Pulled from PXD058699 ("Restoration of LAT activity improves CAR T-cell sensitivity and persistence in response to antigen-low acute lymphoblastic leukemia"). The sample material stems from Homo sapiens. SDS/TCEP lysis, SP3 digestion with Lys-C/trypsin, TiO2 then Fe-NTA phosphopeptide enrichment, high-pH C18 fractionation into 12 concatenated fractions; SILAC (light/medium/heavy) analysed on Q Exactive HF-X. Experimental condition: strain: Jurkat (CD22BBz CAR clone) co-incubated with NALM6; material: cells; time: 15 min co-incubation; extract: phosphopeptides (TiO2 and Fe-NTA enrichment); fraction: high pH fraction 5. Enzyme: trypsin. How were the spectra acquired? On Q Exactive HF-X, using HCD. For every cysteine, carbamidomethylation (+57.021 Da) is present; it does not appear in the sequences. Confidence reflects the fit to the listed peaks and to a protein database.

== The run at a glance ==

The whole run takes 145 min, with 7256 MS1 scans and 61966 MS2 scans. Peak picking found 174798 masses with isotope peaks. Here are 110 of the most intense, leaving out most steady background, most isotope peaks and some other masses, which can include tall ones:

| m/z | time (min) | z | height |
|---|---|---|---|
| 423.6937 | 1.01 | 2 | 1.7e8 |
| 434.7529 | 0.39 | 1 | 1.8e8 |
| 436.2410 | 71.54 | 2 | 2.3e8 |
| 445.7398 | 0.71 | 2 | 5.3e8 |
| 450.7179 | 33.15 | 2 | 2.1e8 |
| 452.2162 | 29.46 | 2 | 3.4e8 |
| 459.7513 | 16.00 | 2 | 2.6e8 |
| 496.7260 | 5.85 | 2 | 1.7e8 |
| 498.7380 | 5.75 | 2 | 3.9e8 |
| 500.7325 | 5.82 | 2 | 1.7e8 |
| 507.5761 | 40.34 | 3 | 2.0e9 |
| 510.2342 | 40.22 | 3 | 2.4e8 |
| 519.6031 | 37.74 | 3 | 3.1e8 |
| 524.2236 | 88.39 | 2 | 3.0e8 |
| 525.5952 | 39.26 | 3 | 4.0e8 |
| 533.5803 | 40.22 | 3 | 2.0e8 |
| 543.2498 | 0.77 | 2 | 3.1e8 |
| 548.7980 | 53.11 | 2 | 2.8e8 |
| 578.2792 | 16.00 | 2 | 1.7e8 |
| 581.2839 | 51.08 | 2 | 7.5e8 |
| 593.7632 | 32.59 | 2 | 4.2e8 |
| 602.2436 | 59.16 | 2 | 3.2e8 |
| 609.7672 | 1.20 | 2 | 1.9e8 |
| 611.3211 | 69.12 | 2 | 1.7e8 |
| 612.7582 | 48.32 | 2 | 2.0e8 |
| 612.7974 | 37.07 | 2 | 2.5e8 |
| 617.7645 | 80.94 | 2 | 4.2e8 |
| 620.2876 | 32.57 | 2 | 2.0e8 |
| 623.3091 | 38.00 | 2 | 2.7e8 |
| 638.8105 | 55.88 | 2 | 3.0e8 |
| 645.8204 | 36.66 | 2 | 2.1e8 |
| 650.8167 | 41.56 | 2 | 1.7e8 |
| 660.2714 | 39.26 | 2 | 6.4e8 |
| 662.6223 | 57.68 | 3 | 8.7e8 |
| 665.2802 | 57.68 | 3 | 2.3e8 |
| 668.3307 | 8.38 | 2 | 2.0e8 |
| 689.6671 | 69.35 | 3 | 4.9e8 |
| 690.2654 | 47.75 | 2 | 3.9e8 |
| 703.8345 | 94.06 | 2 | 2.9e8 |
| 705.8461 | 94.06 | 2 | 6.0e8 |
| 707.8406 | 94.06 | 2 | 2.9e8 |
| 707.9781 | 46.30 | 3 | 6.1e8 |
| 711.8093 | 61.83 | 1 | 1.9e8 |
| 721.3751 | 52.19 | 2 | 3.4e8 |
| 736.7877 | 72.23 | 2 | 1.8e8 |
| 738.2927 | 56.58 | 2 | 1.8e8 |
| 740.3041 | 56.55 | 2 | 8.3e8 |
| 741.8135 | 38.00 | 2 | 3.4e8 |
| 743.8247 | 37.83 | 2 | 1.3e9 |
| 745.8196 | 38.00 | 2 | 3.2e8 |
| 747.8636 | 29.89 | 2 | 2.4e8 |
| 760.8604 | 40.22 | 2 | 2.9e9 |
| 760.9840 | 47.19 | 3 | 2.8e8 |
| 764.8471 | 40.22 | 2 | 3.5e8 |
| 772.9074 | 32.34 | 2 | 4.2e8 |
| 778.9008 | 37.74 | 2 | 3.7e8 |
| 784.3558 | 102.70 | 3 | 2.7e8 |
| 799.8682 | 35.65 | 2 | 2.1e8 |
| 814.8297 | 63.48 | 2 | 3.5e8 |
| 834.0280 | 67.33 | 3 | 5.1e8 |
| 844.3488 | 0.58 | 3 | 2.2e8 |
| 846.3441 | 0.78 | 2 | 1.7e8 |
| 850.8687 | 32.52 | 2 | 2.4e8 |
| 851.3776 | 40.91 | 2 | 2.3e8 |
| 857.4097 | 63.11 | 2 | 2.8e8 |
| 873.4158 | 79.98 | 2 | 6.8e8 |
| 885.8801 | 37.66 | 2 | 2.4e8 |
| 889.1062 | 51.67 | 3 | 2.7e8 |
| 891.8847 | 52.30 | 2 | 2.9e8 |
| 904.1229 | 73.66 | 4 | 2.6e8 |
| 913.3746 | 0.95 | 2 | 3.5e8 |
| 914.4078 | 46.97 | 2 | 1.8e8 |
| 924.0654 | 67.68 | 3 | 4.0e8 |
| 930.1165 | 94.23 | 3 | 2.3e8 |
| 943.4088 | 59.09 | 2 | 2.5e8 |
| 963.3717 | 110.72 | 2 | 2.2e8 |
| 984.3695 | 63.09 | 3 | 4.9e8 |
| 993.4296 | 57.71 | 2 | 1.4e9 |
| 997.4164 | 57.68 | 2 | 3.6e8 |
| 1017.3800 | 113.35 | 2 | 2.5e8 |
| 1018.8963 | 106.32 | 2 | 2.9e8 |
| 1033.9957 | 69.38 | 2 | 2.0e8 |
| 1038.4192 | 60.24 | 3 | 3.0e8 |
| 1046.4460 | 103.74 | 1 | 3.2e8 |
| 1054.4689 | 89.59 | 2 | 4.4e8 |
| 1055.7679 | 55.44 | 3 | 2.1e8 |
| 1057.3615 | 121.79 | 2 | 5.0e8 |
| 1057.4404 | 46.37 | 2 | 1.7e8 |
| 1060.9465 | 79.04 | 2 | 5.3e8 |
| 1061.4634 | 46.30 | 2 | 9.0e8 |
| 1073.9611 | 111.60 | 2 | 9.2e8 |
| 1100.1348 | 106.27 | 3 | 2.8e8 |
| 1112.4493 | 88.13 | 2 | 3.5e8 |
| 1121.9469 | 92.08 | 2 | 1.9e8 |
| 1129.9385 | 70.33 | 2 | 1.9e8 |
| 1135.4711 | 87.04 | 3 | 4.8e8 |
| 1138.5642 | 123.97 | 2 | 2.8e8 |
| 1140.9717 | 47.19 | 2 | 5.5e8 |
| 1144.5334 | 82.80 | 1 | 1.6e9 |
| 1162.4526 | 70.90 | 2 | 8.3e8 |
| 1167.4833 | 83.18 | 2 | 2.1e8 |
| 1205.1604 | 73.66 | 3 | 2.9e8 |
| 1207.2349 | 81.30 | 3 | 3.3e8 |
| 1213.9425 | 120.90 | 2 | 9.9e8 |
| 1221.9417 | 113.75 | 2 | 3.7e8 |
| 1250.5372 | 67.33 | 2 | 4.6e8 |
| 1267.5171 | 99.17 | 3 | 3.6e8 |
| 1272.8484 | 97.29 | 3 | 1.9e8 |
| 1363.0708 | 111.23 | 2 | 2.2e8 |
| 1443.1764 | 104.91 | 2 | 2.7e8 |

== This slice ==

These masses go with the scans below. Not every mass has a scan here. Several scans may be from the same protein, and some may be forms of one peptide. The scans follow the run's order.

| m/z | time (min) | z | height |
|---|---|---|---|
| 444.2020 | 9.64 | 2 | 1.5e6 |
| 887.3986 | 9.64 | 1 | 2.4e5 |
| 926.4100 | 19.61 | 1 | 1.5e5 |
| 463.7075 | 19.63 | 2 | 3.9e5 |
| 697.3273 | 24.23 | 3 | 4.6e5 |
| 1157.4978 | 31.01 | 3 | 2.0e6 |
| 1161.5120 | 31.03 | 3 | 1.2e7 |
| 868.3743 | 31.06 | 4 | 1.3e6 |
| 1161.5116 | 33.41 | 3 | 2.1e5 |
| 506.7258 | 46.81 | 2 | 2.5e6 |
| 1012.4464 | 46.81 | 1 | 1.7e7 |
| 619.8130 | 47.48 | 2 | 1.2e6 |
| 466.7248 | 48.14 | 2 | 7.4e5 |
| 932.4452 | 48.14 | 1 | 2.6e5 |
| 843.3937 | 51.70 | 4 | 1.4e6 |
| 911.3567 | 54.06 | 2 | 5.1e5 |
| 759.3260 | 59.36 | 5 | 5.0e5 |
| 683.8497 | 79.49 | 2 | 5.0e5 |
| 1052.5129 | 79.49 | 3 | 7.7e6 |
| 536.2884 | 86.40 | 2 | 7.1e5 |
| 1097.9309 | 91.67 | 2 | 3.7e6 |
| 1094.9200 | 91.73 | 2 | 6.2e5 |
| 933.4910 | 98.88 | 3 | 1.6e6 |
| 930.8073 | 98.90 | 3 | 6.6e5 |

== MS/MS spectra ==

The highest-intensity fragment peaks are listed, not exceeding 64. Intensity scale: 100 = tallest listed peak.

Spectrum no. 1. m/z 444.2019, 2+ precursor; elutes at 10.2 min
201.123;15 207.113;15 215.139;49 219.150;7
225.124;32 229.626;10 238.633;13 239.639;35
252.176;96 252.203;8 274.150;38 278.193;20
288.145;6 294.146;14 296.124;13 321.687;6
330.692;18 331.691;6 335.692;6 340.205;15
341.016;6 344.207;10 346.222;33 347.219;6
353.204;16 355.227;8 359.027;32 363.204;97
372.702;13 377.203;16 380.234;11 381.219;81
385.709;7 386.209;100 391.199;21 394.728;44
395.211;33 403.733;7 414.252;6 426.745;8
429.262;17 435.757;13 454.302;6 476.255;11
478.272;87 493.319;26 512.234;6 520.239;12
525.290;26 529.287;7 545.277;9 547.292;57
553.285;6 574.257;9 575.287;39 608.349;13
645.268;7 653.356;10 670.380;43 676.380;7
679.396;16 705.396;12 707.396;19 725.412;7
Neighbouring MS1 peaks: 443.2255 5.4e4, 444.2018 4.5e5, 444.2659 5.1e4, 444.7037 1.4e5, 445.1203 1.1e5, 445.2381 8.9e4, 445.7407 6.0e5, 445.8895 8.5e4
Candidate: ELS(ph)PEAR(+6)
Estimated probability: 0.99
Fragment assignments:
| m/z | ion |
|---|---|
| 215.139 | a2 |
| 225.124 | b2-H2O |
| 239.639 | y4^2 |
| 252.176 | y2 |
| 274.150 | y5-H3PO4^2 |
| 330.692 | y6-H3PO4^2 |
| 381.219 | y3 |
| 395.211 | precursor-H3PO4^2 |
| 478.272 | y4 |
| 547.292 | y5-H3PO4 |
| 645.268 | y5 |

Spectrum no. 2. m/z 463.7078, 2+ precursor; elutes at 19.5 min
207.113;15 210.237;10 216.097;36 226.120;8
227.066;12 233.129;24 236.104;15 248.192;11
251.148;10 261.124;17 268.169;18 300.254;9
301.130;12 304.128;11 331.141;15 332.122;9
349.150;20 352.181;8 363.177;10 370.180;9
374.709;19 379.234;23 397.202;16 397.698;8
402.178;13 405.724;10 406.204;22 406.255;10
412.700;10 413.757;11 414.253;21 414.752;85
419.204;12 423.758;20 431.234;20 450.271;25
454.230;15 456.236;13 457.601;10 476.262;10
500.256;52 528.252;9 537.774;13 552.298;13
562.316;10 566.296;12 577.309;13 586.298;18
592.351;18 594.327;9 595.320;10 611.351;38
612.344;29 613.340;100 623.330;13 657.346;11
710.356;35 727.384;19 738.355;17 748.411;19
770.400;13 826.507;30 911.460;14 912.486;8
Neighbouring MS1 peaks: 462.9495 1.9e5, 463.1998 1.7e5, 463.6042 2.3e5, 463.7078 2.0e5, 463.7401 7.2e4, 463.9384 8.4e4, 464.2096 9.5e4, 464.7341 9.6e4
Candidate: TNLS(ph)YSR(+6)
Estimated probability: 0.99
Fragment assignments:
| m/z | ion |
|---|---|
| 216.097 | b2 |
| 251.148 | y2-NH3 |
| 268.169 | y2 |
| 431.234 | y3 |
| 500.256 | y4-H3PO4 |
| 613.340 | y5-H3PO4 |
| 727.384 | y6-H3PO4 |

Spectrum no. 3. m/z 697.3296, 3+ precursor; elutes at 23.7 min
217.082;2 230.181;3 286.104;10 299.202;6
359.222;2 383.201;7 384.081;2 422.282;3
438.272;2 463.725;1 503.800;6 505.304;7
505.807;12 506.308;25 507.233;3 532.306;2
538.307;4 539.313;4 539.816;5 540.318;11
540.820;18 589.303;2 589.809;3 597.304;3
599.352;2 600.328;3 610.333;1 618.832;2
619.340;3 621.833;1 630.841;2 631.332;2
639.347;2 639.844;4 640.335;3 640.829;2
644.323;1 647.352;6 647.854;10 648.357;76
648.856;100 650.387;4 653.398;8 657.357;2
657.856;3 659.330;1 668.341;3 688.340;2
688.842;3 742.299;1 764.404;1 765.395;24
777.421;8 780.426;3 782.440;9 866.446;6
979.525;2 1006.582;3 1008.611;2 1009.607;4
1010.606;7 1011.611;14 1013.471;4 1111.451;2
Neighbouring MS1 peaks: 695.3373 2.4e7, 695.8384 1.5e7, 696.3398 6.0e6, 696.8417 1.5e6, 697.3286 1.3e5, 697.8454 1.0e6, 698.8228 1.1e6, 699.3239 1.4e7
Candidate: S(ph)PPR(+6)EGSQGELTPANSQSR(+6)
Estimated probability: 0.70
Alternative assignments: SPPR(+6)EGS(ph)QGELTPANSQSR(+6) 0.15
Fragment assignments for the leading candidate:
| m/z | ion |
|---|---|
| 383.201 | y7^2 |
| 597.304 | y5 |
| 668.341 | y6 |
| 765.395 | y7 |
| 866.446 | y8 |
| 979.525 | y9 |
| 1013.471 | b10-H3PO4 |
| 1111.451 | b10 |

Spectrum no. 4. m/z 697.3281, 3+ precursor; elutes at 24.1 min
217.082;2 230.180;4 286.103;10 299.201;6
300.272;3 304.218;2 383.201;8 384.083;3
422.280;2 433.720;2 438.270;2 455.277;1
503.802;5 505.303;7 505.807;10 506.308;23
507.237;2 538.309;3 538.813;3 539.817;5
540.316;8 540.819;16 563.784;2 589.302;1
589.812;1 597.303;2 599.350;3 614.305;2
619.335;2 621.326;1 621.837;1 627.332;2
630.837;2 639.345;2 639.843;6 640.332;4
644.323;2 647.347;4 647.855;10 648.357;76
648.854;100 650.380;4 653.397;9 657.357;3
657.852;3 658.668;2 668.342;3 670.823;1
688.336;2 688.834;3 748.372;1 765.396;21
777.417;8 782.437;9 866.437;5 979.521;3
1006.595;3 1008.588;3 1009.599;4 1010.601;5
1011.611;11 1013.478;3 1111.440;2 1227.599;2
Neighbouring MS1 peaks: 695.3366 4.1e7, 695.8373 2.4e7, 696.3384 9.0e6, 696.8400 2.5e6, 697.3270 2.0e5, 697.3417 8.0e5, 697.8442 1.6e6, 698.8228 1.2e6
Candidate: S(ph)PPR(+6)EGSQGELTPANSQSR(+6)
Estimated probability: 0.75
Alternative assignments: SPPR(+6)EGS(ph)QGELTPANSQSR(+6) 0.15
Fragment assignments for the leading candidate:
| m/z | ion |
|---|---|
| 383.201 | y7^2 |
| 433.720 | y8^2 |
| 507.237 | b10-H3PO4^2 |
| 563.784 | b11-H3PO4^2 |
| 597.303 | y5 |
| 614.305 | b12-H3PO4^2 |
| 668.342 | y6 |
| 748.372 | y7-NH3 |
| 765.396 | y7 |
| 866.437 | y8 |
| 979.521 | y9 |
| 1013.478 | b10-H3PO4 |
| 1111.440 | b10 |
| 1227.599 | b12-H3PO4 |

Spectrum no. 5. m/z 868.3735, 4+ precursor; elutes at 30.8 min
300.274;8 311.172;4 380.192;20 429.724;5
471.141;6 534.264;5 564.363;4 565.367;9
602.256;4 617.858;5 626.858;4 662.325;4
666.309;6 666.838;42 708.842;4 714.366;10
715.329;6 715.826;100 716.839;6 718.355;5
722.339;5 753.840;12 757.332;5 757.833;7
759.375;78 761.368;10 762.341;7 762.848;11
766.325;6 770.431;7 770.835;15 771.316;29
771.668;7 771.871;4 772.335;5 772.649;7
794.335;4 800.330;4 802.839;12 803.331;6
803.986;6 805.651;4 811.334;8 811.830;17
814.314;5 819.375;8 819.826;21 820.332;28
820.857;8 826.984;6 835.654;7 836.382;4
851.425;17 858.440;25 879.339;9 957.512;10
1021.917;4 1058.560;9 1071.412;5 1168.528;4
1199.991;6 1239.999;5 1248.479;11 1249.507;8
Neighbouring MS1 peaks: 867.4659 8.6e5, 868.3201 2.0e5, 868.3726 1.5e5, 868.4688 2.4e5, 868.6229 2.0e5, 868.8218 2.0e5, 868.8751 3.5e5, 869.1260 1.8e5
Candidate: S(ph)SSQRSPS(ph)PGPNHTSNSSNASNATVVPQNSSAR
Estimated probability: 0.15
Alternative assignments: S(ph)SSQRS(ph)PSPGPNHTSNSSNASNATVVPQNSSAR 0.15; SSSQRS(ph)PS(ph)PGPNHTSNSSNASNATVVPQNSSAR 0.10
Fragment assignments for the leading candidate:
| m/z | ion |
|---|---|
| 380.192 | y7^2 |
| 429.724 | y8^2 |
| 534.264 | y5 |
| 662.325 | y6 |
| 759.375 | y7 |
| 858.440 | y8 |
| 879.339 | b8-H3PO4 |
| 957.512 | y9 |
| 1021.917 | b20-H3PO4^2 |
| 1058.560 | y10 |
| 1248.479 | b24-H2O^2 |

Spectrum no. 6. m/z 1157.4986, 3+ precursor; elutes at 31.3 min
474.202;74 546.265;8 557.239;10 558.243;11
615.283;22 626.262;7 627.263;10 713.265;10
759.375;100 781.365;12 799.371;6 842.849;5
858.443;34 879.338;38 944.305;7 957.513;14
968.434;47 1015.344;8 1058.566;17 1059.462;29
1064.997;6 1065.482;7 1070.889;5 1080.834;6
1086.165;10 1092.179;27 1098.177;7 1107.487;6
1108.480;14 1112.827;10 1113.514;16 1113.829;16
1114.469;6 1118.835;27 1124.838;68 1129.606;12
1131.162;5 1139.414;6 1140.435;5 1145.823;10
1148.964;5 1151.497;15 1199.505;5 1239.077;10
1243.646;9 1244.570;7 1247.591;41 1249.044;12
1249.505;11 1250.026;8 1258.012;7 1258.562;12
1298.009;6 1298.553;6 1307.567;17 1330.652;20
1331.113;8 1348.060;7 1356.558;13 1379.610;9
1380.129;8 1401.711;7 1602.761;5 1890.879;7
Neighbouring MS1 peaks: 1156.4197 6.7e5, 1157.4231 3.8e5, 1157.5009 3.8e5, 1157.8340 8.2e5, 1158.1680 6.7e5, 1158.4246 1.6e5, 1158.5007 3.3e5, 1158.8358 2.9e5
Candidate: SSSQRS(ph)PS(ph)PGPNHTSNSSNASNATVVPQNSSAR
Estimated probability: 0.80
Alternative assignments: S(ph)SSQRSPS(ph)PGPNHTSNSSNASNATVVPQNSSAR 0.05
Fragment assignments for the leading candidate:
| m/z | ion |
|---|---|
| 546.265 | b5 |
| 615.283 | b6-H3PO4 |
| 713.265 | b6 |
| 759.375 | y7 |
| 858.443 | y8 |
| 879.338 | b8-H3PO4 |
| 957.513 | y9 |
| 1058.566 | y10 |
| 1064.997 | y21^2 |
| 1070.889 | b20^2 |
| 1113.514 | y22-NH3^2 |
| 1124.838 | precursor-H3PO4^3 |
| 1129.606 | y11 |
| 1151.497 | precursor-H2O^3 |
| 1239.077 | y25-NH3^2 |
| 1243.646 | y12 |
| 1247.591 | y25^2 |
| 1258.012 | b25-H3PO4^2 |
| 1298.009 | b25-H2O^2 |
| 1307.567 | b26-H3PO4^2 |
| 1330.652 | y13 |
| 1348.060 | b26-NH3^2 |
| 1356.558 | b26^2 |
| 1379.610 | y27^2 |
| 1401.711 | y14 |
| 1602.761 | y16 |
| 1890.879 | y19 |

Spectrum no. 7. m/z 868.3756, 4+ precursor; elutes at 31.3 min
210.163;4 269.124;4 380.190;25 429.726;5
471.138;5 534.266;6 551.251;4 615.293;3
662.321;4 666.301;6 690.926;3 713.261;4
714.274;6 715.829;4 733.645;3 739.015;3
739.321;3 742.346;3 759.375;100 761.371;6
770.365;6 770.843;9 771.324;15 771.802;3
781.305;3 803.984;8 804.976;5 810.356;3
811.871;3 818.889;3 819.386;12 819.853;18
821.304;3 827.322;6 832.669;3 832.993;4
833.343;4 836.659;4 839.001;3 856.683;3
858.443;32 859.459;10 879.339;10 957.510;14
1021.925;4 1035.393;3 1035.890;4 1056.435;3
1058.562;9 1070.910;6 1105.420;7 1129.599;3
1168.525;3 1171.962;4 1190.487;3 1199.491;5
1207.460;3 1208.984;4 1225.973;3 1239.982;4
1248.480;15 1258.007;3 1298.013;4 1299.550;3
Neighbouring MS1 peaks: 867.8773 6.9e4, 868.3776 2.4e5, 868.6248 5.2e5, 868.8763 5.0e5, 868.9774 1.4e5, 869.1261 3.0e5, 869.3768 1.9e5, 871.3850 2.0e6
Candidate: SSSQRS(ph)PS(ph)PGPNHTSNSSNASNATVVPQNSSAR
Estimated probability: 0.25
Alternative assignments: S(ph)SSQRSPS(ph)PGPNHTSNSSNASNATVVPQNSSAR 0.20; SS(ph)SQRSPS(ph)PGPNHTSNSSNASNATVVPQNSSAR 0.10; SSS(ph)QRSPS(ph)PGPNHTSNSSNASNATVVPQNSSAR 0.10
Fragment assignments for the leading candidate:
| m/z | ion |
|---|---|
| 269.124 | GPN internal |
| 380.190 | y7^2 |
| 429.726 | y8^2 |
| 534.266 | y5 |
| 615.293 | b6-H3PO4 |
| 662.321 | y6 |
| 713.261 | b6 |
| 714.274 | b20^3 |
| 742.346 | y7-NH3 |
| 759.375 | y7 |
| 781.305 | b22^3 |
| 804.976 | b23^3 |
| 858.443 | y8 |
| 879.339 | b8-H3PO4 |
| 957.510 | y9 |
| 1021.925 | b20-H3PO4^2 |
| 1035.393 | b19^2 |
| 1035.890 | b19^2 M+1 |
| 1058.562 | y10 |
| 1070.910 | b20^2 |
| 1105.420 | b21-H2O^2 |
| 1129.599 | y11 |
| 1248.480 | b24-H2O^2 |
| 1298.013 | b25-H2O^2 |

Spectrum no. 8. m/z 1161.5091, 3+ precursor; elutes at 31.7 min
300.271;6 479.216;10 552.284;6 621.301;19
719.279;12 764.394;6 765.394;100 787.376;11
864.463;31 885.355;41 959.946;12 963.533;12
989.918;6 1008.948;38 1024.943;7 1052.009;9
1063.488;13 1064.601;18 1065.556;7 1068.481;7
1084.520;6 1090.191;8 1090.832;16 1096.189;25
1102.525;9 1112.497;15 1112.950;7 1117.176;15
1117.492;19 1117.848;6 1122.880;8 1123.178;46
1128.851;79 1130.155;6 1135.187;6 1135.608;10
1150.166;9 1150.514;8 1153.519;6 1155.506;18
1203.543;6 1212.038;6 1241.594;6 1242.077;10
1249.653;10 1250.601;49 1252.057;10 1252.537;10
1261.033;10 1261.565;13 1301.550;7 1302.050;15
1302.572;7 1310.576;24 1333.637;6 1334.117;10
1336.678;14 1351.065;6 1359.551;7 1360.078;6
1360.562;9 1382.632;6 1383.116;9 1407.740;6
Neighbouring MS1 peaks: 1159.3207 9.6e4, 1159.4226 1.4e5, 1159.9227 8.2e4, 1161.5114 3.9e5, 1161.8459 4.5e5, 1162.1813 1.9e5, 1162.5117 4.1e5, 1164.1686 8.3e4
Candidate: SSSQR(+6)S(ph)PS(ph)PGPNHTSNSSNASNATVVPQNSSAR(+6)
Estimated probability: 0.75
Alternative assignments: S(ph)SSQR(+6)SPS(ph)PGPNHTSNSSNASNATVVPQNSSAR(+6) 0.05
Fragment assignments for the leading candidate:
| m/z | ion |
|---|---|
| 552.284 | b5 |
| 621.301 | b6-H3PO4 |
| 719.279 | b6 |
| 765.394 | y7 |
| 864.463 | y8 |
| 885.355 | b8-H3PO4 |
| 963.533 | y9 |
| 1024.943 | b20-H3PO4^2 |
| 1128.851 | precursor-H3PO4^3 |
| 1135.608 | y11 |
| 1155.506 | precursor-H2O^3 |
| 1241.594 | y25-H2O^2 |
| 1242.077 | y25-NH3^2 |
| 1249.653 | y12 |
| 1250.601 | y25^2 |
| 1261.033 | b25-H3PO4^2 |
| 1310.576 | b26-H3PO4^2 |
| 1333.637 | y27-H3PO4^2 |
| 1334.117 | y26^2 |
| 1336.678 | y13 |
| 1351.065 | b26-NH3^2 |
| 1359.551 | b26^2 |
| 1382.632 | y27^2 |
| 1407.740 | y14 |

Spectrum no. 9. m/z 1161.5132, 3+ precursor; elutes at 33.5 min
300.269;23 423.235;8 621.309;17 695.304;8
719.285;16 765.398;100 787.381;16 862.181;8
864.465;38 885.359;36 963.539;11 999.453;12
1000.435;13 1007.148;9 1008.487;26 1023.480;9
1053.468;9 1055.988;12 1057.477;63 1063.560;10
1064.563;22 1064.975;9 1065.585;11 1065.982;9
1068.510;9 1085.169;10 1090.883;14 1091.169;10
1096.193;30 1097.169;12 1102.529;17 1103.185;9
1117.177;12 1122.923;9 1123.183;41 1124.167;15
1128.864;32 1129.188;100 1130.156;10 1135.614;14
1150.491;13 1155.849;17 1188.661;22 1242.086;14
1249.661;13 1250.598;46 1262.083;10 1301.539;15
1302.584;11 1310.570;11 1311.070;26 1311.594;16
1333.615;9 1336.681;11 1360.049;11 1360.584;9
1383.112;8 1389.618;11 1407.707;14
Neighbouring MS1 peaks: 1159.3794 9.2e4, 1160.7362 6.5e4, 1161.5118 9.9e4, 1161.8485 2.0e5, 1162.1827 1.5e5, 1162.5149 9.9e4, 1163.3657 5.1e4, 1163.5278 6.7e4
Candidate: SSSQR(+6)S(ph)PS(ph)PGPNHTSNSSNASNATVVPQNSSAR(+6)
Estimated probability: 0.35
Alternative assignments: S(ph)SSQR(+6)SPS(ph)PGPNHTSNSSNASNATVVPQNSSAR(+6) 0.30; SS(ph)SQR(+6)SPS(ph)PGPNHTSNSSNASNATVVPQNSSAR(+6) 0.10; SSS(ph)QR(+6)SPS(ph)PGPNHTSNSSNASNATVVPQNSSAR(+6) 0.10
Fragment assignments for the leading candidate:
| m/z | ion |
|---|---|
| 621.309 | b6-H3PO4 |
| 719.285 | b6 |
| 765.398 | y7 |
| 864.465 | y8 |
| 885.359 | b8-H3PO4 |
| 963.539 | y9 |
| 1064.563 | y10 |
| 1128.864 | precursor-H3PO4^3 |
| 1135.614 | y11 |
| 1155.849 | precursor-NH3^3 |
| 1242.086 | y25-NH3^2 |
| 1249.661 | y12 |
| 1250.598 | y25^2 |
| 1301.539 | b25-NH3^2 |
| 1310.570 | b26-H3PO4^2 |
| 1311.070 | b26-H3PO4^2 M+1 |
| 1333.615 | y27-H3PO4^2 |
| 1336.681 | y13 |
| 1407.707 | y14 |

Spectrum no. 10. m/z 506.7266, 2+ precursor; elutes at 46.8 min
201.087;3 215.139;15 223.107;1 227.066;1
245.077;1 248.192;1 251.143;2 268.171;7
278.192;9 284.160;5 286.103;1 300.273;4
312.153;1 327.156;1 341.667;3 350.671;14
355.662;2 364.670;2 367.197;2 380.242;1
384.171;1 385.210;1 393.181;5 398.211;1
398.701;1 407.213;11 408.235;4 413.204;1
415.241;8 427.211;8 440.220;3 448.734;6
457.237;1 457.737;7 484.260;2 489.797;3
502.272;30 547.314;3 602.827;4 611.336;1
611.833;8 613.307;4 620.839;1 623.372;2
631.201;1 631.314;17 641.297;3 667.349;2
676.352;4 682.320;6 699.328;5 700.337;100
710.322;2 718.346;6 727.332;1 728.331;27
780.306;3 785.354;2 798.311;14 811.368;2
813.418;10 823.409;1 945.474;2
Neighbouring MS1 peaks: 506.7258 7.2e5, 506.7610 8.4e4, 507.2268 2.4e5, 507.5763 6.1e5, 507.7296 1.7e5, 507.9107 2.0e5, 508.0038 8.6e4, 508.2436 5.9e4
Candidate: TLS(ph)ESFSR(+6)
Estimated probability: 0.99
Fragment assignments:
| m/z | ion |
|---|---|
| 215.139 | b2 |
| 251.143 | y2-NH3 |
| 268.171 | y2 |
| 284.160 | b3-H3PO4 |
| 350.671 | y6-H3PO4^2 |
| 398.211 | y3-NH3 |
| 407.213 | y7-H3PO4^2 |
| 413.204 | b4-H3PO4 |
| 415.241 | y3 |
| 457.737 | precursor-H3PO4^2 |
| 484.260 | y4-H2O |
| 502.272 | y4 |
| 613.307 | y5-H2O |
| 631.314 | y5 |
| 700.337 | y6-H3PO4 |
| 780.306 | y6-H2O |
| 798.311 | y6 |
| 813.418 | y7-H3PO4 |

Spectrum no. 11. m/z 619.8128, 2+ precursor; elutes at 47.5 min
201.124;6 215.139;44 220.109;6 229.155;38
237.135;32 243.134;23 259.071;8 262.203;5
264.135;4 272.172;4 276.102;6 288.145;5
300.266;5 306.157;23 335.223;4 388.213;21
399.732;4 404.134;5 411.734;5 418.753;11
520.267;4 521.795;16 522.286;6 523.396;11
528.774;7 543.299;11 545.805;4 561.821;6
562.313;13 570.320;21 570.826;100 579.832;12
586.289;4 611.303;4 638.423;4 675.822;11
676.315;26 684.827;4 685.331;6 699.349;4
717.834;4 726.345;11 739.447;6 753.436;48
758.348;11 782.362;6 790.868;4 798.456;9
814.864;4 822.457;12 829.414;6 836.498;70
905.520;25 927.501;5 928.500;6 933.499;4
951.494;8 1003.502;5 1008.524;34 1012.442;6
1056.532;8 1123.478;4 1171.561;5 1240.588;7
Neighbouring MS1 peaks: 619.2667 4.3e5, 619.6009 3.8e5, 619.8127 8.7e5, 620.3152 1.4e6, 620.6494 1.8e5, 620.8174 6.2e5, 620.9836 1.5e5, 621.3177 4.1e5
Candidate: K(+4)GES(ph)PLGSFAR(+6)
Estimated probability: 0.99
Fragment assignments:
| m/z | ion |
|---|---|
| 243.134 | b5-H3PO4^2 |
| 388.213 | b4-H3PO4 |
| 411.734 | y8-H3PO4^2 |
| 543.299 | y5 |
| 570.826 | precursor-H3PO4^2 |
| 611.303 | precursor-NH3^2 |
| 753.436 | y7 |
| 822.457 | y8-H3PO4 |
| 951.494 | y9-H3PO4 |
| 1008.524 | y10-H3PO4 |

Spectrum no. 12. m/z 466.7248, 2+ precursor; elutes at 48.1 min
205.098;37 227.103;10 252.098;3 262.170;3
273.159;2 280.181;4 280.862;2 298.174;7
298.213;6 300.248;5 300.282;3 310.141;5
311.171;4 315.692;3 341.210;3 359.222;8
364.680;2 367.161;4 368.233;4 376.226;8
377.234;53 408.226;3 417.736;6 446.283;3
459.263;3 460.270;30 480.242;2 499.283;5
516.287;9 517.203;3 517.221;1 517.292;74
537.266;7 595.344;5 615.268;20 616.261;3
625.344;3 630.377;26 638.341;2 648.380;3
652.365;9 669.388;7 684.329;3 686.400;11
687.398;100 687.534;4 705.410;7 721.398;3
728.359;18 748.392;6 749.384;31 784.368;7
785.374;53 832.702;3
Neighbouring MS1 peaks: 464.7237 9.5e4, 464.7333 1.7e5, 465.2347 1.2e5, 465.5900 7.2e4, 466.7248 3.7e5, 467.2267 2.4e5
Candidate: FGLGT(ph)PEK(+4)
Estimated probability: 0.99
Fragment assignments:
| m/z | ion |
|---|---|
| 205.098 | b2 |
| 227.103 | PE internal |
| 262.170 | y2-H2O |
| 280.181 | y2 |
| 315.692 | y6-H3PO4^2 |
| 359.222 | y3-H2O |
| 364.680 | y6^2 |
| 377.234 | y3 |
| 417.736 | precursor-H3PO4^2 |
| 460.270 | y4-H3PO4 |
| 517.292 | y5-H3PO4 |
| 615.268 | y5 |
| 630.377 | y6-H3PO4 |
| 684.329 | b7-H3PO4 |
| 687.398 | y7-H3PO4 |
| 728.359 | y6 |
| 785.374 | y7 |

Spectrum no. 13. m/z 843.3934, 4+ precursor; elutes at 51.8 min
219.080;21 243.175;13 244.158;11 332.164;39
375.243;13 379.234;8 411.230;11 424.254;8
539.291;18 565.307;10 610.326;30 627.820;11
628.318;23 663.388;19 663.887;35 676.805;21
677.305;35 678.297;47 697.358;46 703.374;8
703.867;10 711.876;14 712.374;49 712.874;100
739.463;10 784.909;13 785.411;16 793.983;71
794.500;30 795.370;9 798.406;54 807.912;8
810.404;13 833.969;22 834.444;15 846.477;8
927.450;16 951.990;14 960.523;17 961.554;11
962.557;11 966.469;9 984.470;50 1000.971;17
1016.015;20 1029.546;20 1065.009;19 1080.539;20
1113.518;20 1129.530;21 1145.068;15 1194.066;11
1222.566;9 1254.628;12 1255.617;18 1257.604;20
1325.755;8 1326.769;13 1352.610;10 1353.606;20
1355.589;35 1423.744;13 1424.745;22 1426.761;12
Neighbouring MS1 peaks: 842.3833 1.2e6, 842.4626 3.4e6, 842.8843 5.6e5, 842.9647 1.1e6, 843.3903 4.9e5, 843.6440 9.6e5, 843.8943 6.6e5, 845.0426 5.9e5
Candidate: SDSIR(+6)PALNS(ph)PVER(+6)PSSDQEEGETSAQTER(+6)
Estimated probability: 0.95
Fragment assignments:
| m/z | ion |
|---|---|
| 411.230 | y3 |
| 539.291 | y4 |
| 565.307 | b5 |
| 610.326 | y5 |
| 676.805 | y12-H2O^2 |
| 677.305 | y12-NH3^2 |
| 697.358 | y6 |
| 798.406 | y7 |
| 807.912 | b14^2 |
| 846.477 | b8 |
| 927.450 | y8 |
| 951.990 | b18-H3PO4^2 |
| 960.523 | b9 |
| 966.469 | y9-H2O |
| 984.470 | y9 |
| 1000.971 | b18^2 |
| 1016.015 | b19-H3PO4^2 |
| 1029.546 | b10-H3PO4 |
| 1065.009 | b19^2 |
| 1080.539 | b20-H3PO4^2 |
| 1113.518 | y10 |
| 1129.530 | b20^2 |
| 1145.068 | b21-H3PO4^2 |
| 1222.566 | b22^2 |
| 1352.610 | y12-H2O |

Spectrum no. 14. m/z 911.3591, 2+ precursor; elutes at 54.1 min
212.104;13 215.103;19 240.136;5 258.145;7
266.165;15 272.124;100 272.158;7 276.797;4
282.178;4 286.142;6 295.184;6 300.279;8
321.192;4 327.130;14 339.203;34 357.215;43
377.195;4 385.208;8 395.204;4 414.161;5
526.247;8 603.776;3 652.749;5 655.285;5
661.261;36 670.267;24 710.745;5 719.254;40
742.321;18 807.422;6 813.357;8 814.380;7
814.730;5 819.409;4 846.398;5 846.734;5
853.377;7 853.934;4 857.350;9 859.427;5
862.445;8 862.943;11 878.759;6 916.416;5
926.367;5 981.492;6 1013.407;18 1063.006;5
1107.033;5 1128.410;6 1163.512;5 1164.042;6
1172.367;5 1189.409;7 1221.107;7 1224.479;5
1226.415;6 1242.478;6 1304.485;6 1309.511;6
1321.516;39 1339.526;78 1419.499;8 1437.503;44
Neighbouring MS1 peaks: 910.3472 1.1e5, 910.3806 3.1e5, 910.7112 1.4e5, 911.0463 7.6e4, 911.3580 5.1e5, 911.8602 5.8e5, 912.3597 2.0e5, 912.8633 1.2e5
Candidate: VDGIPNDSS(ph)DSEMEDK(+4)
Estimated probability: 0.75
Alternative assignments: VDGIPNDS(ph)SDSEMEDK(+4) 0.25
Fragment assignments for the leading candidate:
| m/z | ion |
|---|---|
| 212.104 | PN internal |
| 215.103 | b2 |
| 266.165 | y2 |
| 272.124 | b3 |
| 286.142 | DGI internal |
| 327.130 | PND internal |
| 357.215 | a4 |
| 377.195 | y3-H2O |
| 385.208 | b4 |
| 395.204 | y3 |
| 414.161 | PNDS internal |
| 526.247 | y4 |
| 655.285 | y5 |
| 670.267 | y12-H3PO4^2 |
| 710.745 | y12-NH3^2 |
| 719.254 | y12^2 |
| 742.321 | y6 |
| 857.350 | y7 |
| 926.367 | y8-H3PO4 |
| 1013.407 | y9-H3PO4 |
| 1226.415 | y10 |
| 1242.478 | y11-H3PO4 |
| 1339.526 | y12-H3PO4 |
| 1419.499 | y12-H2O |
| 1437.503 | y12 |

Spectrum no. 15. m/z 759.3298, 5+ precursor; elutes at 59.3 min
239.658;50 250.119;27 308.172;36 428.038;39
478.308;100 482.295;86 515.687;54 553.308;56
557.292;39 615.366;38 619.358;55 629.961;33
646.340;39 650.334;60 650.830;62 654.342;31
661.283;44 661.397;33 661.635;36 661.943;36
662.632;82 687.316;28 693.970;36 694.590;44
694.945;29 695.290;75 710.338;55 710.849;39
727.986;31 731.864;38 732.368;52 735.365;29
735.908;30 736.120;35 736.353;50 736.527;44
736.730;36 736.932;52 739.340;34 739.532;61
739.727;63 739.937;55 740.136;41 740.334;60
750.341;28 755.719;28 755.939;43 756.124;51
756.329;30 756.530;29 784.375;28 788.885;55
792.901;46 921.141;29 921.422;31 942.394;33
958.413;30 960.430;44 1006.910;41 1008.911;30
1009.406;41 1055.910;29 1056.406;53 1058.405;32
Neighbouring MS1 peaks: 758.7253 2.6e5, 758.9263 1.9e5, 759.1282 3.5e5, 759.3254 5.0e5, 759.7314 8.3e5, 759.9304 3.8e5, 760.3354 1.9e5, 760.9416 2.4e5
Candidate: NSTLPM(ox)EETSPCSSR(+6)SSQSYR(+6)HYSDHWEDER(+6)
Estimated probability: 0.50
Fragment assignments:
| m/z | ion |
|---|---|
| 736.527 | y30^5 |
| 736.730 | y30^5 M+1 |
| 736.932 | y30^5 M+2 |
| 740.334 | y5 |
| 755.719 | precursor-H2O^5 |
| 755.939 | precursor-NH3^5 |
| 960.430 | y14^2 |

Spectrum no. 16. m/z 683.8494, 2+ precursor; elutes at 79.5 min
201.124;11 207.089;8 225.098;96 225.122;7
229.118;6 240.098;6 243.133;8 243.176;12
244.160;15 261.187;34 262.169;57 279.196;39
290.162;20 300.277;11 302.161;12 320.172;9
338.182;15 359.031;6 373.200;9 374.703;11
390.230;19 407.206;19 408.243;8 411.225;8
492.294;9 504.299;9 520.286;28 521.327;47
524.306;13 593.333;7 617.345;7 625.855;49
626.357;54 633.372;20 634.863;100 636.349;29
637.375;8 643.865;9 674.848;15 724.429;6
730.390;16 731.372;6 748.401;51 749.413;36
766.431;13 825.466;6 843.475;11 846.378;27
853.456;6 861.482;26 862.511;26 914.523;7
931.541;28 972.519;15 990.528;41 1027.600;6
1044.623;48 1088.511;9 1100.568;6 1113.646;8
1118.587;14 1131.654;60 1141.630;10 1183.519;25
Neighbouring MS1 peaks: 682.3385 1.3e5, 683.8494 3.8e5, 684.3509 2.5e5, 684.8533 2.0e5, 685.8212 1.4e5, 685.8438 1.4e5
Candidate: HSLS(ph)LLDLEQK(+4)
Estimated probability: 0.99
Fragment assignments:
| m/z | ion |
|---|---|
| 201.124 | SL internal |
| 207.089 | b2-H2O |
| 225.098 | b2 |
| 225.122 | LE-H2O internal |
| 229.118 | LD internal |
| 243.133 | LE internal |
| 261.187 | y2-H2O |
| 262.169 | y2-NH3 |
| 279.196 | y2 |
| 320.172 | b3-H2O |
| 338.182 | b3 |
| 374.703 | b7-H3PO4^2 |
| 390.230 | y3-H2O |
| 407.206 | b4-H3PO4 |
| 408.243 | y3 |
| 504.299 | y4-NH3 |
| 520.286 | b5-H3PO4 |
| 521.327 | y4 |
| 633.372 | b6-H3PO4 |
| 634.863 | precursor-H3PO4^2 |
| 636.349 | y5 |
| 674.848 | precursor-H2O^2 |
| 748.401 | b7-H3PO4 |
| 846.378 | b7 |
| 861.482 | b8-H3PO4 |
| 862.511 | y7 |
| 931.541 | y8-H3PO4 |
| 990.528 | b9-H3PO4 |
| 1044.623 | y9-H3PO4 |
| 1088.511 | b9 |
| 1118.587 | b10-H3PO4 |
| 1131.654 | y10-H3PO4 |

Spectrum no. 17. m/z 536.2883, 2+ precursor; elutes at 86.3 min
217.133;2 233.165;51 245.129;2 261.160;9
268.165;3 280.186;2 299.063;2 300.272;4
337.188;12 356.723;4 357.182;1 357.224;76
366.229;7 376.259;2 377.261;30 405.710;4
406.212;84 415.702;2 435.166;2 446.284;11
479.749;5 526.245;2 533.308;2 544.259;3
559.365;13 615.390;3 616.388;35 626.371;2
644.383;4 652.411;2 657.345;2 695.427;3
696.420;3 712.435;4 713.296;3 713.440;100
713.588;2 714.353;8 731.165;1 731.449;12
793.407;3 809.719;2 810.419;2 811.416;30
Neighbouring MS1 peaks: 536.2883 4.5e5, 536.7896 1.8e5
Candidate: IFPGLS(ph)PVR(+6)
Estimated probability: 0.99
Fragment assignments:
| m/z | ion |
|---|---|
| 217.133 | FP-CO internal |
| 233.165 | a2 |
| 245.129 | FP internal |
| 261.160 | b2 |
| 268.165 | PGL internal |
| 280.186 | y5-H3PO4^2 |
| 357.224 | y7-H3PO4^2 |
| 377.261 | y3 |
| 406.212 | y7^2 |
| 435.166 | PGLS(ph) internal |
| 446.284 | y4-H3PO4 |
| 479.749 | y8^2 |
| 526.245 | y4-H2O |
| 544.259 | y4 |
| 559.365 | y5-H3PO4 |
| 616.388 | y6-H3PO4 |
| 657.345 | y5 |
| 713.440 | y7-H3PO4 |
| 793.407 | y7-H2O |
| 811.416 | y7 |

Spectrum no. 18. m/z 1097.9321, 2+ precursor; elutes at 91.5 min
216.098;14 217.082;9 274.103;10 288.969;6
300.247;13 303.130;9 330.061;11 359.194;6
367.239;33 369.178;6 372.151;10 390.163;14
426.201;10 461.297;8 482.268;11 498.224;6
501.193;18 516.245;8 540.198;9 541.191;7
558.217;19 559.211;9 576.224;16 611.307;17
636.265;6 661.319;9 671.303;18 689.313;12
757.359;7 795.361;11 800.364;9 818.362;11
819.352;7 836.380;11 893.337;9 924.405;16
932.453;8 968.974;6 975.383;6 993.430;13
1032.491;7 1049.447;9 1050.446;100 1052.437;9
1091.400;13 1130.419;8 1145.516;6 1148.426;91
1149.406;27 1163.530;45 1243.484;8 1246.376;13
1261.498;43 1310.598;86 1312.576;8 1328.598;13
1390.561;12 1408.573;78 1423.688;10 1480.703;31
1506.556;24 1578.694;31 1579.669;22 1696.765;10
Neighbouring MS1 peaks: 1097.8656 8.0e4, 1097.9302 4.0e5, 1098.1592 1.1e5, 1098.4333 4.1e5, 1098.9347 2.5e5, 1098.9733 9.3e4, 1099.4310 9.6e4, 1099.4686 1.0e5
Candidate: SSQSEGIFLGS(ph)ES(ph)DEDSVR(+6)
Estimated probability: 0.99
Fragment assignments:
| m/z | ion |
|---|---|
| 216.098 | SQ internal |
| 217.082 | SE internal |
| 274.103 | SEG internal |
| 303.130 | b3 |
| 367.239 | y3 |
| 372.151 | b4-H2O |
| 390.163 | b4 |
| 482.268 | y4 |
| 501.193 | b5-H2O |
| 558.217 | b6-H2O |
| 576.224 | b6 |
| 611.307 | y5 |
| 661.319 | a7 |
| 671.303 | b7-H2O |
| 689.313 | b7 |
| 795.361 | y7-H3PO4 |
| 818.362 | b8-H2O |
| 819.352 | b8-NH3 |
| 836.380 | b8 |
| 893.337 | y7 |
| 924.405 | y8-H3PO4 |
| 932.453 | b9-NH3 |
| 1091.400 | y9-H3PO4 |
| 1148.426 | y10-H3PO4 |
| 1261.498 | y11-H3PO4 |
| 1408.573 | y12-H3PO4 |
| 1506.556 | y12 |
| 1578.694 | y14-H3PO4 |

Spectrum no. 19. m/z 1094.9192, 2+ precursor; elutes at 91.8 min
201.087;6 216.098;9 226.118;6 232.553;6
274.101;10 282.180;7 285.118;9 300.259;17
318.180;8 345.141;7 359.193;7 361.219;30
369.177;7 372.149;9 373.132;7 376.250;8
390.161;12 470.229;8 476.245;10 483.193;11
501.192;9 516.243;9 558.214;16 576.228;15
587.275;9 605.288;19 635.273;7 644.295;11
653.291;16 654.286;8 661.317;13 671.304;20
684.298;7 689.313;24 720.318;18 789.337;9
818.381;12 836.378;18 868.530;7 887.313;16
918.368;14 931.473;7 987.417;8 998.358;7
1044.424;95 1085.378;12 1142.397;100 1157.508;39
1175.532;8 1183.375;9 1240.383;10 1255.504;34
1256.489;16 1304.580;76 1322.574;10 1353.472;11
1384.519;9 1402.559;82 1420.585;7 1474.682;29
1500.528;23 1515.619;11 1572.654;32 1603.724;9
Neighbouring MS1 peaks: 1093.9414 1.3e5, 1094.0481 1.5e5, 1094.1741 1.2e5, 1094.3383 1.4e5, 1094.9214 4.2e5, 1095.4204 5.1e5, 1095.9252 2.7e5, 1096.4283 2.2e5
Compared with scan 18, this peptide measures about 6.03 Da lighter. The peaks in common include scan 18's b4, b6, b7 and b8. Moved by the same mass: scan 18's y3 to 361.219, y4 to 476.245, y5 to 605.288, y7 to 887.313, y12 to 1500.528.
Candidate: SSQSEGIFLGS(ph)ES(ph)DEDSVR
Estimated probability: 0.99
Fragment assignments:
| m/z | ion |
|---|---|
| 216.098 | SQ internal |
| 274.101 | SEG internal |
| 285.118 | b3-H2O |
| 318.180 | GIF internal |
| 345.141 | QSE internal |
| 361.219 | y3 |
| 372.149 | b4-H2O |
| 373.132 | b4-NH3 |
| 390.161 | b4 |
| 476.245 | y4 |
| 501.192 | b5-H2O |
| 558.214 | b6-H2O |
| 576.228 | b6 |
| 587.275 | y5-H2O |
| 605.288 | y5 |
| 661.317 | a7 |
| 671.304 | b7-H2O |
| 689.313 | b7 |
| 720.318 | y6 |
| 789.337 | y7-H3PO4 |
| 818.381 | b8-H2O |
| 836.378 | b8 |
| 887.313 | y7 |
| 918.368 | y8-H3PO4 |
| 998.358 | y8-H2O |
| 1085.378 | y9-H3PO4 |
| 1142.397 | y10-H3PO4 |
| 1183.375 | y9 |
| 1240.383 | y10 |
| 1255.504 | y11-H3PO4 |
| 1353.472 | y11 |
| 1402.559 | y12-H3PO4 |
| 1500.528 | y12 |
| 1515.619 | y13-H3PO4 |
| 1572.654 | y14-H3PO4 |

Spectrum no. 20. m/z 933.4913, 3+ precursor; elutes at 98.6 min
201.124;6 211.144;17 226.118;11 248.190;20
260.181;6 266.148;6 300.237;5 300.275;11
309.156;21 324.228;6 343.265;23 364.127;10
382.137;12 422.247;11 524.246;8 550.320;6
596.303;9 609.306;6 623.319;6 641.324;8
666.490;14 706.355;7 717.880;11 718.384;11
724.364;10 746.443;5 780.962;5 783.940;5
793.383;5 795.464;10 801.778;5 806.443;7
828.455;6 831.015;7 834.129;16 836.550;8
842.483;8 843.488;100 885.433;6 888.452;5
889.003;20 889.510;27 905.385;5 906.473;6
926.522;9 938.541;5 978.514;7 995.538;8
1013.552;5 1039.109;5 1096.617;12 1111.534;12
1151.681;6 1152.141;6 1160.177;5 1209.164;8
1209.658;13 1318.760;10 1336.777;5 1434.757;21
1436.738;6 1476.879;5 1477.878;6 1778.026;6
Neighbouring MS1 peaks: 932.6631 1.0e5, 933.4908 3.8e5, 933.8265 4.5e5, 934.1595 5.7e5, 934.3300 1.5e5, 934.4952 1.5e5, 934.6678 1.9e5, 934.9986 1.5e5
Candidate: IST(ph)PQTNTVPIK(+4)PLIST(ph)PPVSSQPK(+4)
Estimated probability: 0.70
Alternative assignments: IST(ph)PQTNTVPIK(+4)PLIS(ph)TPPVSSQPK(+4) 0.25
Fragment assignments for the leading candidate:
| m/z | ion |
|---|---|
| 201.124 | b2 |
| 211.144 | PI internal |
| 226.118 | PQ internal |
| 248.190 | y2 |
| 324.228 | PLI internal |
| 343.265 | PIK(+4) internal |
| 364.127 | b3-H2O |
| 382.137 | b3 |
| 422.247 | y8^2 |
| 550.320 | y5 |
| 596.303 | PPVSSQ internal |
| 641.324 | PQTNTV internal |
| 717.880 | y13^2 |
| 718.384 | y13^2 M+1 |
| 724.364 | b7-H3PO4 |
| 746.443 | y7 |
| 783.940 | y14^2 |
| 806.443 | y22^3 |
| 843.488 | y8 |
| 889.003 | y16^2 |
| 889.510 | y16^2 M+1 |
| 905.385 | b8-H2O |
| 926.522 | y9-H3PO4 |
| 938.541 | y17^2 |
| 1013.552 | y10-H3PO4 |
| 1096.617 | y20^2 |
| 1111.534 | y10 |
| 1152.141 | y21-NH3^2 |
| 1160.177 | y22-H3PO4^2 |
| 1209.164 | y22^2 |
| 1209.658 | y22^2 M+1 |
| 1336.777 | y13-H3PO4 |
| 1434.757 | y13 |
| 1476.879 | b14-H3PO4 |
| 1477.878 | b14-H3PO4 M+1 |

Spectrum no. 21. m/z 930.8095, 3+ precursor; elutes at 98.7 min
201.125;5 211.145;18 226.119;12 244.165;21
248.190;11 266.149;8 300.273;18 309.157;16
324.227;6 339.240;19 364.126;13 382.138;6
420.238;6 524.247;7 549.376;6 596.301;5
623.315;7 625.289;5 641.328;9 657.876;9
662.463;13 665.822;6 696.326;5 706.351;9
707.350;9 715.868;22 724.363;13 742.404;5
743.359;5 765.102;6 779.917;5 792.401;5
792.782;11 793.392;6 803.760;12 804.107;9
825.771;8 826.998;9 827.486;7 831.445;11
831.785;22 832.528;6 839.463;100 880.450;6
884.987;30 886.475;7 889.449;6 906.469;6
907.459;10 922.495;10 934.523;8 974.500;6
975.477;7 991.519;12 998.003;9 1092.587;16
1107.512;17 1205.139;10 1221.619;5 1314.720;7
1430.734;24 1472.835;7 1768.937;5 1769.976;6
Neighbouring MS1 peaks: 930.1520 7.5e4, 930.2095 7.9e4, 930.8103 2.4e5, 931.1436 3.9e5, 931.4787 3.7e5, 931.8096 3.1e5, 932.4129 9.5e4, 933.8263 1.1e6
Candidate: IST(ph)PQTNTVPIKPLIST(ph)PPVSSQPK
Estimated probability: 0.65
Alternative assignments: IST(ph)PQTNTVPIKPLIS(ph)TPPVSSQPK 0.25; IS(ph)TPQTNTVPIKPLIST(ph)PPVSSQPK 0.05
Fragment assignments for the leading candidate:
| m/z | ion |
|---|---|
| 201.125 | b2 |
| 211.145 | PI internal |
| 226.119 | PQ internal |
| 244.165 | y2 |
| 324.227 | PLI internal |
| 339.240 | PIK internal |
| 364.126 | b3-H2O |
| 382.138 | b3 |
| 420.238 | y8^2 |
| 549.376 | PIKPL internal |
| 596.301 | PPVSSQ internal |
| 641.328 | PQTNTV internal |
| 662.463 | PIKPLI internal |
| 707.350 | y13-NH3^2 |
| 715.868 | y13^2 |
| 724.363 | b7-H3PO4 |
| 742.404 | y7 |
| 779.917 | y14^2 |
| 803.760 | y22^3 |
| 839.463 | y8 |
| 884.987 | y16^2 |
| 922.495 | y9-H3PO4 |
| 934.523 | y17^2 |
| 1092.587 | y20^2 |
| 1107.512 | y10 |
| 1205.139 | y22^2 |
| 1430.734 | y13 |
| 1472.835 | b14-H3PO4 |

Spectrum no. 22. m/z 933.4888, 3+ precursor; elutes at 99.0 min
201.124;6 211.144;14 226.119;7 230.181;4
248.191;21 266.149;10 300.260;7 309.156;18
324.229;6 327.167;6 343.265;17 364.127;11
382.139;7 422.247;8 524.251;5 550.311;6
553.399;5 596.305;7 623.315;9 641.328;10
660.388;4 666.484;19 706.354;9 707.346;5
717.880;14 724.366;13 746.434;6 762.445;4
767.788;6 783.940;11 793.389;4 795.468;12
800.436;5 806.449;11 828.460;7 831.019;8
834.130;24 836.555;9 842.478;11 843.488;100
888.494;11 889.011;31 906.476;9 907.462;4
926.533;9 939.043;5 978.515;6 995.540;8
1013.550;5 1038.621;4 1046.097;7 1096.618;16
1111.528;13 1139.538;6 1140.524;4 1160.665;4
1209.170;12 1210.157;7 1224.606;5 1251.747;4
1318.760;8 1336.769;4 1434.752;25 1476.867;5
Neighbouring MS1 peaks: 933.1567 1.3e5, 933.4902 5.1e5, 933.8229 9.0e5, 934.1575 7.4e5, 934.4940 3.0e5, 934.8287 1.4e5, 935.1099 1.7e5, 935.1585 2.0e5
Candidate: IST(ph)PQTNTVPIK(+4)PLIST(ph)PPVSSQPK(+4)
Estimated probability: 0.80
Alternative assignments: IST(ph)PQTNTVPIK(+4)PLIS(ph)TPPVSSQPK(+4) 0.10; IS(ph)TPQTNTVPIK(+4)PLIST(ph)PPVSSQPK(+4) 0.05
Fragment assignments for the leading candidate:
| m/z | ion |
|---|---|
| 201.124 | b2 |
| 211.144 | PI internal |
| 226.119 | PQ internal |
| 230.181 | y2-H2O |
| 248.191 | y2 |
| 309.156 | PQT-H2O internal |
| 324.229 | PLI internal |
| 327.167 | PQT internal |
| 343.265 | PIK(+4) internal |
| 364.127 | b3-H2O |
| 382.139 | b3 |
| 422.247 | y8^2 |
| 550.311 | y5 |
| 553.399 | PIK(+4)PL internal |
| 596.305 | PPVSSQ internal |
| 641.328 | PQTNTV internal |
| 666.484 | PIK(+4)PLI internal |
| 717.880 | y13^2 |
| 724.366 | b7-H3PO4 |
| 746.434 | y7 |
| 783.940 | y14^2 |
| 806.449 | y22^3 |
| 843.488 | y8 |
| 889.011 | y16^2 |
| 926.533 | y9-H3PO4 |
| 1013.550 | y10-H3PO4 |
| 1046.097 | y19^2 |
| 1096.618 | y20^2 |
| 1111.528 | y10 |
| 1209.170 | y22^2 |
| 1224.606 | y11 |
| 1336.769 | y13-H3PO4 |
| 1434.752 | y13 |
| 1476.867 | b14-H3PO4 |

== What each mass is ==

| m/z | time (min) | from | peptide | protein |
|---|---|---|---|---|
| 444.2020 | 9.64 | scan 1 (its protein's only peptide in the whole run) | ELS(ph)PEAR(+6) | CCDC167 (rests on one peptide) |
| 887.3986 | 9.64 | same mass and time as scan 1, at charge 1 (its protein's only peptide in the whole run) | ELS(ph)PEAR(+6) | CCDC167 (rests on one peptide) |
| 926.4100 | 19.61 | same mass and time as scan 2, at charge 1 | TNLS(ph)YSR(+6) | SETD2 |
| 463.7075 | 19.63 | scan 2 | TNLS(ph)YSR(+6) | SETD2 |
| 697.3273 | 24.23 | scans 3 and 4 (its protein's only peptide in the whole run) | S(ph)PPR(+6)EGSQGELTPANSQSR(+6) (site uncertain) | GPS1 (rests on one peptide) |
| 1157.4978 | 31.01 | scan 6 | SSSQRS(ph)PS(ph)PGPNHTSNSSNASNATVVPQNSSAR (site uncertain) | WAC |
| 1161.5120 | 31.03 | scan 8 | SSSQR(+6)S(ph)PS(ph)PGPNHTSNSSNASNATVVPQNSSAR(+6) (uncertain) | WAC, if the peptide is right |
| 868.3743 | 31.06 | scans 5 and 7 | SSSQRS(ph)PS(ph)PGPNHTSNSSNASNATVVPQNSSAR (only a guess) | WAC, if the peptide is right |
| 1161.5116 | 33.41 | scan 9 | SSSQR(+6)S(ph)PS(ph)PGPNHTSNSSNASNATVVPQNSSAR(+6) (site uncertain) | WAC |
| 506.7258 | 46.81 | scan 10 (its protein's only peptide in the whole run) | TLS(ph)ESFSR(+6) | CDK14 (rests on one peptide) |
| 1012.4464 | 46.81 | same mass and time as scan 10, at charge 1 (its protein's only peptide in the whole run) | TLS(ph)ESFSR(+6) | CDK14 (rests on one peptide) |
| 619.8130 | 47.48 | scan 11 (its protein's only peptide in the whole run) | K(+4)GES(ph)PLGSFAR(+6) | ANKRD26 (rests on one peptide) |
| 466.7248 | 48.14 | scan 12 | FGLGT(ph)PEK(+4) | CARMIL1 |
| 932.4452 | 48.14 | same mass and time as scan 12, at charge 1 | FGLGT(ph)PEK(+4) | CARMIL1 |
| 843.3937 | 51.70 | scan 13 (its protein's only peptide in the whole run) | SDSIR(+6)PALNS(ph)PVER(+6)PSSDQEEGETSAQTER(+6) | AMFR (rests on one peptide) |
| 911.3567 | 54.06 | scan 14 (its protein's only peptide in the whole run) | VDGIPNDSS(ph)DSEMEDK(+4) (site uncertain) | YTHDC2 (rests on one peptide) |
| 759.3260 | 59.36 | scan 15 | NSTLPM(ox)EETSPCSSR(+6)SSQSYR(+6)HYSDHWEDER(+6) (uncertain) | SETD2, if the peptide is right |
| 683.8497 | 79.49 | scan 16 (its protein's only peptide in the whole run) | HSLS(ph)LLDLEQK(+4) | PEX3 (rests on one peptide) |
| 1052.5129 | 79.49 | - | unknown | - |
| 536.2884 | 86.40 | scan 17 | IFPGLS(ph)PVR(+6) | CARMIL1 |
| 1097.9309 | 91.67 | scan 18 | SSQSEGIFLGS(ph)ES(ph)DEDSVR(+6) | SETD2 |
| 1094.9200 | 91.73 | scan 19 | SSQSEGIFLGS(ph)ES(ph)DEDSVR | SETD2 |
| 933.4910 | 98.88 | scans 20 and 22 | IST(ph)PQTNTVPIK(+4)PLIST(ph)PPVSSQPK(+4) (site uncertain) | WAC |
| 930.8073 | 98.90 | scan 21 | IST(ph)PQTNTVPIKPLIST(ph)PPVSSQPK (site uncertain) | WAC |

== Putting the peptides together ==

- Scans 2, 18 and 19: 2 peptides of Histone-lysine N-methyltransferase SETD2 (SETD2, Q9BYW2). These scans cover residues 311-329 and 415-421 of its 2564 residues. Scan 15 may belong here too.
- Scans 6, 9, 20, 21 and 22: 2 peptides of WW domain-containing adapter protein with coiled-coil (WAC, Q9BTA9). These scans cover residues 455-479 and 518-550 of its 647 residues. Scans 5, 7 and 8 may belong here too.
- Scans 12 and 17: 2 peptides of F-actin-uncapping protein LRRC16A (CARMIL1, Q5VZK9). These scans cover residues 117-125 and 1224-1231 of its 1371 residues.